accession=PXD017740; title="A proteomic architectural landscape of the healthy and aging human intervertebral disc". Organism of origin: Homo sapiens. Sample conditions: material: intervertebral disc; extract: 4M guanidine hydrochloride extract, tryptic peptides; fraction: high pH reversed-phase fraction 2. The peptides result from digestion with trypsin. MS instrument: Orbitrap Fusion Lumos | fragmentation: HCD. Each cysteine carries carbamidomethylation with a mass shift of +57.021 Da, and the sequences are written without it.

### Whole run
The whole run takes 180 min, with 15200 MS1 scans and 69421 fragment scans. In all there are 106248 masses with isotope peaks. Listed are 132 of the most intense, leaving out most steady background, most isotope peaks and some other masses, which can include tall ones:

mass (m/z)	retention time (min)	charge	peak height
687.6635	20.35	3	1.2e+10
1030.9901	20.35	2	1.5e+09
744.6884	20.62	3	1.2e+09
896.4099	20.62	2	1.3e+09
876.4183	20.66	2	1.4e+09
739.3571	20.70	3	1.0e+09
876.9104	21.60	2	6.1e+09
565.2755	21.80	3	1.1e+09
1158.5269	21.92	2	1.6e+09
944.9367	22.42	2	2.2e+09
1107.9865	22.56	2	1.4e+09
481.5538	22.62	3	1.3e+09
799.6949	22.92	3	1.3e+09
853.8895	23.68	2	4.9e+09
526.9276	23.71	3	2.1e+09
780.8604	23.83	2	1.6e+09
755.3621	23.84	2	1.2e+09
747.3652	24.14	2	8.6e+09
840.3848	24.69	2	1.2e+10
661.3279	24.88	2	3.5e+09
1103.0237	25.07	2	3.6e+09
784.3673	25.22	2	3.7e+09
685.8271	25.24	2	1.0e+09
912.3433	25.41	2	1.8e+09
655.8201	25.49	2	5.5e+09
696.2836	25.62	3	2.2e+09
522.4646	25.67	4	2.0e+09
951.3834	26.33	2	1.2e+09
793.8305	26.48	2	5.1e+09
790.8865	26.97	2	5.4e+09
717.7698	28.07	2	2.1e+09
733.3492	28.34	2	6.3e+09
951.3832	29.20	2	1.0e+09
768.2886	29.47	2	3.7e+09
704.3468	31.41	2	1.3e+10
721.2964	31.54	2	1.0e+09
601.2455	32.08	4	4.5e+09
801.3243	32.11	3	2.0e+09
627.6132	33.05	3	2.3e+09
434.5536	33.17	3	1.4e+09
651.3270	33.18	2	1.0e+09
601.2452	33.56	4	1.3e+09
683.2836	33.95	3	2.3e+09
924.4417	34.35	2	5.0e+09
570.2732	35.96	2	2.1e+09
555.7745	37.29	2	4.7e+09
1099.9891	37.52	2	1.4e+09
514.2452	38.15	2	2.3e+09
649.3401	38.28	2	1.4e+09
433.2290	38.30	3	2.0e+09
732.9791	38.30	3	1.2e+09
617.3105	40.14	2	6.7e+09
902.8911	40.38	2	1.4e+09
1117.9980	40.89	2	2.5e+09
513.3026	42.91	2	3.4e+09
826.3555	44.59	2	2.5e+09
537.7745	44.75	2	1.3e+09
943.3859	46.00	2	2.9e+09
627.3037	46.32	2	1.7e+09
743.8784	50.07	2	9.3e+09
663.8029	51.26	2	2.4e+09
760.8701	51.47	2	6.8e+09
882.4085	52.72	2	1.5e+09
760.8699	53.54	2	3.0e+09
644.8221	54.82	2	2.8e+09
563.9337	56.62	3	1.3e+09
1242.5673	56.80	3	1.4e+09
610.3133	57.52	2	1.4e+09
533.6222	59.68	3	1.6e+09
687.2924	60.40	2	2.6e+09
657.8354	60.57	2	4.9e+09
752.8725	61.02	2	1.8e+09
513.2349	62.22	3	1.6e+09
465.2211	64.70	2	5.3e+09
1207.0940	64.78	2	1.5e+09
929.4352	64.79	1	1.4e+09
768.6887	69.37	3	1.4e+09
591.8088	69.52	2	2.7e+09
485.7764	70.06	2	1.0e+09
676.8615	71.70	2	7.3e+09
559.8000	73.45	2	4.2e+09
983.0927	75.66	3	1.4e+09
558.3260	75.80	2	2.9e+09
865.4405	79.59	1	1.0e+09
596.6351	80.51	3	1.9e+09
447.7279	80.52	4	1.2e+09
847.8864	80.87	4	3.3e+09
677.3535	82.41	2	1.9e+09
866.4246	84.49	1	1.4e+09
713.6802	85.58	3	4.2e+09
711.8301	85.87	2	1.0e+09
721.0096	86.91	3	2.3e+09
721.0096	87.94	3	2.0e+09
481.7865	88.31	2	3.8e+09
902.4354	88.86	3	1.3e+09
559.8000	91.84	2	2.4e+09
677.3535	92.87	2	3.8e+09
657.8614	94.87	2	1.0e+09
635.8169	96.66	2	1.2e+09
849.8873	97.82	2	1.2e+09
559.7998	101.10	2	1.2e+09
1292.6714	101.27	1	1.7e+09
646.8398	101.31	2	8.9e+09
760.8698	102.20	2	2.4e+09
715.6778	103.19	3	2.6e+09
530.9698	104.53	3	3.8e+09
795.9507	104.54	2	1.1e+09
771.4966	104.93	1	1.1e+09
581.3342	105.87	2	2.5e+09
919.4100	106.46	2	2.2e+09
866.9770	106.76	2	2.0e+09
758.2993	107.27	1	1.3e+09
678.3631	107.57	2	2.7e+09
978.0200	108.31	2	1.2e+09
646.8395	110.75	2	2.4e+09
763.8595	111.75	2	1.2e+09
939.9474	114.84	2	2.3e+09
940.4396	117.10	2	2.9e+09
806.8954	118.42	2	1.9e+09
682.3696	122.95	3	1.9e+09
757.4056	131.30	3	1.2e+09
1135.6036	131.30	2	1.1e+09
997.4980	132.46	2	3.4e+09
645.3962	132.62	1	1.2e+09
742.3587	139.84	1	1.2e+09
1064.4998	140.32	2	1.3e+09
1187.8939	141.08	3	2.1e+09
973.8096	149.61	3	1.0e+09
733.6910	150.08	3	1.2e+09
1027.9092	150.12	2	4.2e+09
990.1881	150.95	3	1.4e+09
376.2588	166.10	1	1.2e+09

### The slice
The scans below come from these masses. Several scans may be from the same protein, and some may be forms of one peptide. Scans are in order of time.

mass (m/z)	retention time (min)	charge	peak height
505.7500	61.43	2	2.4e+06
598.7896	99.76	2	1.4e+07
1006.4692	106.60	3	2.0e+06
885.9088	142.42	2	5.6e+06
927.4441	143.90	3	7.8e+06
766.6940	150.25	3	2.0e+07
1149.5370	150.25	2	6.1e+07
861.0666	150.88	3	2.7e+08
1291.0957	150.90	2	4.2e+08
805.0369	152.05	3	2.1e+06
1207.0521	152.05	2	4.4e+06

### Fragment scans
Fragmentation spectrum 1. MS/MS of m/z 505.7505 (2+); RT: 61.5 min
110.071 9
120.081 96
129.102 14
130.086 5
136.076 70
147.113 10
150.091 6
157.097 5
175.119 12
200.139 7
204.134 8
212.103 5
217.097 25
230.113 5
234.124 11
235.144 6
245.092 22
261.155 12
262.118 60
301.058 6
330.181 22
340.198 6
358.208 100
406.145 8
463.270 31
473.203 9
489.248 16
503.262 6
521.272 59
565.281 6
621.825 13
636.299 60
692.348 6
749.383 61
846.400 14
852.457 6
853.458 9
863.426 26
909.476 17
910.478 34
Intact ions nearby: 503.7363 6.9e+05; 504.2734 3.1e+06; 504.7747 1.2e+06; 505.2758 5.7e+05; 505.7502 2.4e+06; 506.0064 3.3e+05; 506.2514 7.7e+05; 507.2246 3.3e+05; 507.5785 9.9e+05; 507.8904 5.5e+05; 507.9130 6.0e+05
Proposed sequence: FNIDYPGGK
Estimated confidence: high
Next best: -
Source protein: Cartilage intermediate layer protein 1 (CILP, O75339)
Ions assigned: {"120.081": "immonium F", "129.102": "y1-H2O", "130.086": "y1-NH3", "136.076": "immonium Y", "147.113": "y1", "204.134": "y2", "212.103": "internal PGG", "234.124": "a2", "245.092": "b2-NH3", "261.155": "y3", "262.118": "b2", "340.198": "y4-H2O", "358.208": "y4", "473.203": "b4-NH3", "521.272": "y5", "636.299": "y6", "749.383": "y7", "846.400": "y8-NH3", "863.426": "y8"}

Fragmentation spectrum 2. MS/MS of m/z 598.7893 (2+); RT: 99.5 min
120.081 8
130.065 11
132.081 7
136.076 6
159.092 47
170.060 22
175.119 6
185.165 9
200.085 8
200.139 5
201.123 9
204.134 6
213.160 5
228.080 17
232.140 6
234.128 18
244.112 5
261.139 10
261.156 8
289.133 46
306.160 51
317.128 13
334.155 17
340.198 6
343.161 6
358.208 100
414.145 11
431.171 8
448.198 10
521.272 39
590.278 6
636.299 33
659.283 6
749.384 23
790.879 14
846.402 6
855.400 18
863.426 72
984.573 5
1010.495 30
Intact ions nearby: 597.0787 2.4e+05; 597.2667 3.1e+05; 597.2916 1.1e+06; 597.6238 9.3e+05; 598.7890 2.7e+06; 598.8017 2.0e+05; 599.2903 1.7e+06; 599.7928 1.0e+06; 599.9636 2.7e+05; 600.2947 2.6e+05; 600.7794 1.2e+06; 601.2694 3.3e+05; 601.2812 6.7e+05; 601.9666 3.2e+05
Against scan 1, this peptide measures about 186.08 Da heavier. The peaks in common include that scan's y2, y3, y4, y5, y6, y7 and y8. Moved by the same mass: scan 1's b2 to 448.198 (b3 here).
Proposed sequence: WFNIDYPGGK
Estimated confidence: high
Next best: -
Source protein: Cartilage intermediate layer protein 1 (CILP, O75339)
Ions assigned: {"120.081": "immonium F", "136.076": "immonium Y", "159.092": "immonium W", "204.134": "y2", "261.139": "y5 2+", "261.156": "y3", "306.160": "a2", "334.155": "b2", "340.198": "y4-H2O", "343.161": "internal NID", "358.208": "y4", "431.171": "b3-NH3", "448.198": "b3", "521.272": "y5", "590.278": "p-NH3 2+", "636.299": "y6", "659.283": "b5-NH3", "749.384": "y7", "846.402": "y8-NH3", "863.426": "y8", "1010.495": "y9"}

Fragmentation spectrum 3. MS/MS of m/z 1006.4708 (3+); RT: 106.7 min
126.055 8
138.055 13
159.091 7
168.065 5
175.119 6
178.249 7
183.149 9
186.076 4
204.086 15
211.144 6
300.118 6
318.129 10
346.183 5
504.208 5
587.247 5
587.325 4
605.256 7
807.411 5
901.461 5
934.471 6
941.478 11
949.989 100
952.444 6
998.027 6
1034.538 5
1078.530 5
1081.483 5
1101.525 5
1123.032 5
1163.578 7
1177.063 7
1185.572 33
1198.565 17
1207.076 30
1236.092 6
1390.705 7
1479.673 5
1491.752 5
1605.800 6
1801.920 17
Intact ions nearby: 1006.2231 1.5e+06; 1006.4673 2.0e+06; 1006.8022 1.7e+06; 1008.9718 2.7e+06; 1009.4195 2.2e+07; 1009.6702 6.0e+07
Proposed sequence: TTDWTPAGSTGQVVHGSPR[Deamidated]EGFWCLNR
Estimated confidence: very low
Next best: TTDWTPAGSTGQ[Deamidated]VVHGSPREGFWCLNR, very low
Positional isomers that this scan does not fully resolve.
Source protein: Cartilage intermediate layer protein 1 (CILP, O75339), if the peptide is right
Ions assigned for the leading candidate: {"159.091": "immonium W", "175.119": "y1", "300.118": "b3-H2O", "318.129": "b3", "504.208": "b4", "587.247": "b5-H2O", "605.256": "b5", "952.444": "y7", "1081.483": "y8", "1123.032": "y20 2+", "1198.565": "y22-NH3 2+", "1207.076": "y22 2+", "1479.673": "y12"}

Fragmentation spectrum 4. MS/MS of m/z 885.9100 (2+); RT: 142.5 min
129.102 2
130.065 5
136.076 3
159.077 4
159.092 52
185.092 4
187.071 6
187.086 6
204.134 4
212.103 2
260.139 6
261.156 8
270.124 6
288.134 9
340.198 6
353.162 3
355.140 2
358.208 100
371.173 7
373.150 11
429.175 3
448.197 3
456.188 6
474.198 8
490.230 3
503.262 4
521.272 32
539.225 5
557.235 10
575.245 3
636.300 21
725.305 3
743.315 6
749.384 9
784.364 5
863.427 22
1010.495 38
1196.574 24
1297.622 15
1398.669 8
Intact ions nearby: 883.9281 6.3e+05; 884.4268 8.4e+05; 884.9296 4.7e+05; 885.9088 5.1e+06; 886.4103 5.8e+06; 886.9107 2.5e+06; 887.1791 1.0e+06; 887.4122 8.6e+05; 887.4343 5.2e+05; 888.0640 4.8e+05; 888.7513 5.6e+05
Compared with scan 2, the neutral mass is about 574.24 Da heavier. The peaks in common include scan 2's y2, y3, y4, y5, y6, y7, y8 and y9.
Proposed sequence: GEWTTWFNIDYPGGK
Estimated confidence: high
Next best: -
Source protein: Cartilage intermediate layer protein 1 (CILP, O75339)
Ions assigned: {"129.102": "y1-H2O", "136.076": "immonium Y", "159.077": "a2", "159.092": "immonium W", "187.071": "b2", "204.134": "y2", "212.103": "internal PGG", "260.139": "internal WT-CO", "261.156": "y3", "270.124": "internal WT-H2O", "288.134": "internal WT", "340.198": "y4-H2O", "355.140": "b3-H2O", "358.208": "y4", "373.150": "b3", "448.197": "internal WFN", "456.188": "b4-H2O", "474.198": "b4", "490.230": "internal FNID", "521.272": "y5", "557.235": "b5-H2O", "575.245": "b5", "636.300": "y6", "743.315": "b6-H2O", "749.384": "y7", "784.364": "y13-NH3 2+", "863.427": "y8", "1010.495": "y9", "1196.574": "y10", "1297.622": "y11", "1398.669": "y12"}

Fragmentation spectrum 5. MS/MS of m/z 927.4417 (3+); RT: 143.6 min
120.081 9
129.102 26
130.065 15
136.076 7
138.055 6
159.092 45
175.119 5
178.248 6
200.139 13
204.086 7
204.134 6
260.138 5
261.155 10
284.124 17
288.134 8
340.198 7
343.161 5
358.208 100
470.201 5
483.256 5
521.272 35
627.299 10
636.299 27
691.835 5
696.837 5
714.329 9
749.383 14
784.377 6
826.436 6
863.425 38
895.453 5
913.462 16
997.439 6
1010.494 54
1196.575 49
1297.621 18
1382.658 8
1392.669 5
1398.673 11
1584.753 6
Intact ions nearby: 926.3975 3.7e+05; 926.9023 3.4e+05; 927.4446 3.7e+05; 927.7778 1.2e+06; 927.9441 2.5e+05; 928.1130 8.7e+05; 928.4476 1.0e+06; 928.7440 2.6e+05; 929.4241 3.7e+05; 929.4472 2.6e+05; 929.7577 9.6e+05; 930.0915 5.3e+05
Relative to scan 4, the neutral mass is about 1009.50 Da heavier. The peaks in common include scan 4's y4, y5, y6, y7, y8, y9, y11 and y12. Moved by the same mass: that scan's b2 to 1196.575 (b12 here), b3 to 1382.658 (b13 here), b5 to 1584.753 (b15 here).
Proposed sequence: AKPADTLESPGEWTTWFNIDYPGGK
Estimated confidence: high
Next best: -
Source protein: Cartilage intermediate layer protein 1 (CILP, O75339)
Ions assigned: {"120.081": "immonium F", "129.102": "y1-H2O", "136.076": "immonium Y", "159.092": "immonium W", "200.139": "b2", "204.134": "y2", "260.138": "internal WT-CO", "261.155": "y3", "284.124": "internal PAD", "288.134": "internal WT", "340.198": "y4-H2O", "343.161": "internal NID", "358.208": "y4", "470.201": "internal PGEW", "483.256": "b5", "521.272": "y5", "627.299": "internal PADTLE", "636.299": "y6", "691.835": "b13 2+", "749.383": "y7", "826.436": "b8", "863.425": "y8", "895.453": "b9-H2O", "913.462": "b9", "1010.494": "y9", "1196.575": "b12", "1297.621": "y11", "1382.658": "b13", "1398.673": "y12", "1584.753": "b15"}

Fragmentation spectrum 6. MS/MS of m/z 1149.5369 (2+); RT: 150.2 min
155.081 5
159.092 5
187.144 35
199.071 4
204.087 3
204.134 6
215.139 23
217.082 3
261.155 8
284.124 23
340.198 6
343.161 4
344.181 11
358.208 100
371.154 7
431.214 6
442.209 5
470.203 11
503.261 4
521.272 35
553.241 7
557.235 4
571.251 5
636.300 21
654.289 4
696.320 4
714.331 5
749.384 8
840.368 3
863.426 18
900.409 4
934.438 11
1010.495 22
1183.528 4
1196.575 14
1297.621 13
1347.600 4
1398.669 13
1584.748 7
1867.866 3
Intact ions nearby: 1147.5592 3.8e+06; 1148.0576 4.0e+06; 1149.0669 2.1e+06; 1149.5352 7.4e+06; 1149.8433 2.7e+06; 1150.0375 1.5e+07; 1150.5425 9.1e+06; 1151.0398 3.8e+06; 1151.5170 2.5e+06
Relative to scan 5, this peptide measures about 482.24 Da lighter. Shared peaks include that scan's y4, y5, y6, y7, y8, y9, y11 and y12. Shifted by that mass: scan 5's b9 to 431.214 (b4 here), b12 to 714.331 (b7 here), b13 to 900.409 (b8 here).
Proposed sequence: TLESPGEWTTWFNIDYPGGK
Estimated confidence: high
Next best: -
Source protein: Cartilage intermediate layer protein 1 (CILP, O75339)
Ions assigned: {"155.081": "internal PG", "159.092": "immonium W", "187.144": "a2", "199.071": "internal ES-H2O", "204.134": "y2", "215.139": "b2", "217.082": "internal ES", "261.155": "y3", "284.124": "internal PGE", "340.198": "y4-H2O", "343.161": "internal NID", "344.181": "b3", "358.208": "y4", "371.154": "internal ESPG", "431.214": "b4", "470.203": "internal PGEW", "521.272": "y5", "571.251": "internal PGEWT", "636.300": "y6", "696.320": "b7-H2O", "714.331": "b7", "749.384": "y7", "863.426": "y8", "900.409": "b8", "934.438": "y16 2+", "1010.495": "y9", "1196.575": "y10", "1297.621": "y11", "1398.669": "y12", "1584.748": "y13", "1867.866": "y16"}

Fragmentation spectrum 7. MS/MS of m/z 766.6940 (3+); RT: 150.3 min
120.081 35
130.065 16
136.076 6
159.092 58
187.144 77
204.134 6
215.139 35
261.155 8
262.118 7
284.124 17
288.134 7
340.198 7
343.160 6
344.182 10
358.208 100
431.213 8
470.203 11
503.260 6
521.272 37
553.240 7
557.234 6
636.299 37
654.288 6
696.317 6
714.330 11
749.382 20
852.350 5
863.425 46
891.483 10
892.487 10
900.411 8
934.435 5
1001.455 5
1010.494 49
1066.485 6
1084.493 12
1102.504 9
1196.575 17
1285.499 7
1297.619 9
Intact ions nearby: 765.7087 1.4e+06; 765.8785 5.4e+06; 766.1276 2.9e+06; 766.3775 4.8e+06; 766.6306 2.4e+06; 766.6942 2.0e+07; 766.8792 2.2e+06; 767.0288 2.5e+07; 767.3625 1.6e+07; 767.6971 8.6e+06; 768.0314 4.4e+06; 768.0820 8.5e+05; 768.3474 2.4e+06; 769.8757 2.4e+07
The same neutral mass as scan 6, at another charge and at about the same time. Recurring here: that scan's y5, y6, y7, y8, y9, y10, y11 and y16 2+.
Proposed sequence: TLESPGEWTTWFNIDYPGGK
Estimated confidence: high
Next best: -
Source protein: Cartilage intermediate layer protein 1 (CILP, O75339)
Ions assigned: {"120.081": "immonium F", "136.076": "immonium Y", "159.092": "immonium W", "187.144": "a2", "204.134": "y2", "215.139": "b2", "261.155": "y3", "262.118": "internal FN", "284.124": "internal PGE", "288.134": "internal WT", "340.198": "y4-H2O", "343.160": "internal NID", "344.182": "b3", "358.208": "y4", "431.213": "b4", "470.203": "internal PGEW", "521.272": "y5", "636.299": "y6", "696.317": "b7-H2O", "714.330": "b7", "749.382": "y7", "863.425": "y8", "900.411": "b8", "934.435": "y16 2+", "1001.455": "b9", "1010.494": "y9", "1084.493": "b10-H2O", "1102.504": "b10", "1196.575": "y10", "1297.619": "y11"}

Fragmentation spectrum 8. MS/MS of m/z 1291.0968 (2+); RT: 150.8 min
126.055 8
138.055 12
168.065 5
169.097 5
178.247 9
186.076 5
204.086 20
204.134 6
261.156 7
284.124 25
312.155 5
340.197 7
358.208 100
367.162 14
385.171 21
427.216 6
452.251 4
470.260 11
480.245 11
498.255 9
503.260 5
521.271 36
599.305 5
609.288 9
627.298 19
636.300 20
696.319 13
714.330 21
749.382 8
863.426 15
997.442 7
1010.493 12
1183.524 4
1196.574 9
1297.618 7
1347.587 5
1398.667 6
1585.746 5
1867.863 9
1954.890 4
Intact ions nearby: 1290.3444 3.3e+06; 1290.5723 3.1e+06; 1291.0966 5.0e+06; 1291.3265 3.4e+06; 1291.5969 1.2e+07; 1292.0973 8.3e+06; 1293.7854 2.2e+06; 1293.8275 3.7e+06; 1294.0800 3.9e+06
Compared with scan 5, this peptide measures about 199.12 Da lighter. The peaks in common include that scan's y4, y5, y6, y7, y8, y9, y11 and y12. Shifted by that mass: scan 5's b5 to 284.124 (b3 here), b8 to 627.298 (b6 here), b9 to 714.330 (b7 here), b12 to 997.442 (b10 here), b13 to 1183.524 (b11 here).
Proposed sequence: PADTLESPGEWTTWFNIDYPGGK
Estimated confidence: high
Next best: -
Source protein: Cartilage intermediate layer protein 1 (CILP, O75339)
Ions assigned: {"169.097": "b2", "204.134": "y2", "261.156": "y3", "284.124": "b3", "340.197": "y4-H2O", "358.208": "y4", "367.162": "b4-H2O", "385.171": "b4", "427.216": "internal LESP", "470.260": "a5", "480.245": "b5-H2O", "498.255": "b5", "521.271": "y5", "599.305": "a6", "609.288": "b6-H2O", "627.298": "b6", "636.300": "y6", "696.319": "b7-H2O", "714.330": "b7", "749.382": "y7", "863.426": "y8", "997.442": "b10", "1010.493": "y9", "1183.524": "b11", "1196.574": "y10", "1297.618": "y11", "1398.667": "y12", "1867.863": "y16", "1954.890": "y17"}

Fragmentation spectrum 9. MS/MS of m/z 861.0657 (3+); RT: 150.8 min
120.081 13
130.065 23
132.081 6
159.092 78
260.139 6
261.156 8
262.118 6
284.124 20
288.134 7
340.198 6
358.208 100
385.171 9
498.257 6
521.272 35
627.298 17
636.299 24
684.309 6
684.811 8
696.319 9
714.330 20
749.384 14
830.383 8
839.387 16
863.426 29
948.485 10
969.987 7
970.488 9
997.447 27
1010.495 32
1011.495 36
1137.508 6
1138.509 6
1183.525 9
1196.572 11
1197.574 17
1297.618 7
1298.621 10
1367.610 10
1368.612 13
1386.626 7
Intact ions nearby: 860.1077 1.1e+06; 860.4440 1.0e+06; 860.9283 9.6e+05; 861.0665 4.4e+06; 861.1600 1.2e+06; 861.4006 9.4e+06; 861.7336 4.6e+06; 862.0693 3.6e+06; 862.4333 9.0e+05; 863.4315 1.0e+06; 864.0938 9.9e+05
Same neutral mass as scan 8, at another charge and at about the same time. Recurring here: scan 8's y4, y5, y6, y7, y8, y9, y10 and y11.
Proposed sequence: PADTLESPGEWTTWFNIDYPGGK
Estimated confidence: high
Next best: -
Source protein: Cartilage intermediate layer protein 1 (CILP, O75339)
Ions assigned: {"120.081": "immonium F", "159.092": "immonium W", "260.139": "internal WT-CO", "261.156": "y3", "262.118": "internal FN", "284.124": "b3", "288.134": "internal WT", "340.198": "y4-H2O", "358.208": "y4", "385.171": "b4", "498.257": "b5", "521.272": "y5", "627.298": "b6", "636.299": "y6", "696.319": "b7-H2O", "714.330": "b7", "749.384": "y7", "863.426": "y8", "997.447": "b10", "1010.495": "y9", "1011.495": "y9 13C", "1183.525": "b11", "1196.572": "y10", "1297.618": "y11", "1298.621": "y11 13C", "1367.610": "b13-H2O", "1368.612": "b13-H2O 13C"}

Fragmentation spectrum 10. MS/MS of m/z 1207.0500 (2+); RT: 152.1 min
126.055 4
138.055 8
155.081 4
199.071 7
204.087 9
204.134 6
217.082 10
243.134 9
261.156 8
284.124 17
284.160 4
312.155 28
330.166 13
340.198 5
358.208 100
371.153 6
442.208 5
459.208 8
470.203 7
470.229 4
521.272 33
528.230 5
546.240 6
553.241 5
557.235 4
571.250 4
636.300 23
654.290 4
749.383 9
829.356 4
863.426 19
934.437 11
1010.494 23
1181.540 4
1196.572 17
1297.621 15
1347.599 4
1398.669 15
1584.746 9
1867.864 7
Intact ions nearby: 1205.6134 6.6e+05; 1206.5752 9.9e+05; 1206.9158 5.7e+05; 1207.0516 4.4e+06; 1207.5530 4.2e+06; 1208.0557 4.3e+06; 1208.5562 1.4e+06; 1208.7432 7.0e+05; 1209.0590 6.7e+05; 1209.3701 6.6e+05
Against scan 7, the neutral mass is about 115.03 Da heavier. The peaks in common include scan 7's y5, y6, y7, y8, y9, y10, y11 and y16 2+. Shifted by that mass: scan 7's b2 to 330.166 (b3 here), b3 to 459.208 (b4 here), b4 to 546.240 (b5 here), b7 to 829.356 (b8 here).
Proposed sequence: DTLESPGEWTTWFNIDYPGGK
Estimated confidence: high
Next best: -
Source protein: Cartilage intermediate layer protein 1 (CILP, O75339)
Ions assigned: {"155.081": "internal PG", "199.071": "b2-H2O", "204.134": "y2", "217.082": "b2", "243.134": "internal LE", "261.156": "y3", "284.124": "internal PGE", "312.155": "b3-H2O", "330.166": "b3", "340.198": "y4-H2O", "358.208": "y4", "371.153": "internal ESPG", "459.208": "b4", "470.203": "internal PGEW", "521.272": "y5", "528.230": "b5-H2O", "546.240": "b5", "571.250": "internal PGEWT", "636.300": "y6", "749.383": "y7", "829.356": "b8", "863.426": "y8", "934.437": "y16 2+", "1010.494": "y9", "1196.572": "y10", "1297.621": "y11", "1398.669": "y12", "1584.746": "y13", "1867.864": "y16"}

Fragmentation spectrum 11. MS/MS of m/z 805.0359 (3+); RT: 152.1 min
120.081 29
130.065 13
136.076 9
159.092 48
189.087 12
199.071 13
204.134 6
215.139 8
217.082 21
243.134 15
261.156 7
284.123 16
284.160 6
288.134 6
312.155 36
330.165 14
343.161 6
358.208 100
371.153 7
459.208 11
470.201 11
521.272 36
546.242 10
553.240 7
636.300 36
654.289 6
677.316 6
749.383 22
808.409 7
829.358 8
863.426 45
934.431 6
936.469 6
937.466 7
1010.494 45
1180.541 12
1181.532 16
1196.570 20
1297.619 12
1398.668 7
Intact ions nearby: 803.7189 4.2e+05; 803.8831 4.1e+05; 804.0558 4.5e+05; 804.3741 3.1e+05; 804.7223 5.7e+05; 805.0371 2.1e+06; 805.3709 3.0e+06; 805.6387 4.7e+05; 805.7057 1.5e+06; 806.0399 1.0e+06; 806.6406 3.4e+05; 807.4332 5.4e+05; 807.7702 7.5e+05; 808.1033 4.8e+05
The same neutral mass as scan 10, in a different charge state and at about the same time. The peaks in common include that scan's y6, y7, y8, y9, y10, y11, y12 and y16 2+.
Proposed sequence: DTLESPGEWTTWFNIDYPGGK
Estimated confidence: high
Next best: -
Source protein: Cartilage intermediate layer protein 1 (CILP, O75339)
Ions assigned: {"120.081": "immonium F", "136.076": "immonium Y", "159.092": "immonium W", "189.087": "a2", "199.071": "b2-H2O", "204.134": "y2", "215.139": "internal TL", "217.082": "b2", "243.134": "internal LE", "261.156": "y3", "284.123": "internal PGE", "288.134": "internal WT", "312.155": "b3-H2O", "330.165": "b3", "343.161": "internal NID", "358.208": "y4", "371.153": "internal ESPG", "459.208": "b4", "470.201": "internal PGEW", "521.272": "y5", "546.242": "b5", "636.300": "y6", "749.383": "y7", "829.358": "b8", "863.426": "y8", "934.431": "y16 2+", "1010.494": "y9", "1196.570": "y10", "1297.619": "y11", "1398.668": "y12"}

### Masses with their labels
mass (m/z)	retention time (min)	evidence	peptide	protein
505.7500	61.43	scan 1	FNIDYPGGK	CILP
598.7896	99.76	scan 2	WFNIDYPGGK	CILP
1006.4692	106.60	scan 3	TTDWTPAGSTGQVVHGSPR[Deamidated]EGFWCLNR (only a guess)	CILP, if the peptide is right
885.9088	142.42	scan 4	GEWTTWFNIDYPGGK	CILP
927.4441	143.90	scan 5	AKPADTLESPGEWTTWFNIDYPGGK	CILP
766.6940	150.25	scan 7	TLESPGEWTTWFNIDYPGGK	CILP
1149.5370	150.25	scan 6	TLESPGEWTTWFNIDYPGGK	CILP
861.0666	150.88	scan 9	PADTLESPGEWTTWFNIDYPGGK	CILP
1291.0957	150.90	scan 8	PADTLESPGEWTTWFNIDYPGGK	CILP
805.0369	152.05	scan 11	DTLESPGEWTTWFNIDYPGGK	CILP
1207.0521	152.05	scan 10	DTLESPGEWTTWFNIDYPGGK	CILP

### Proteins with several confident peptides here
- Scans 1, 2, 4, 5, 6, 7, 8, 9, 10 and 11: 7 peptides of Cartilage intermediate layer protein 1 (CILP, O75339). These scans cover residues 44-68 of its 1184 residues. Scan 3 may belong here too.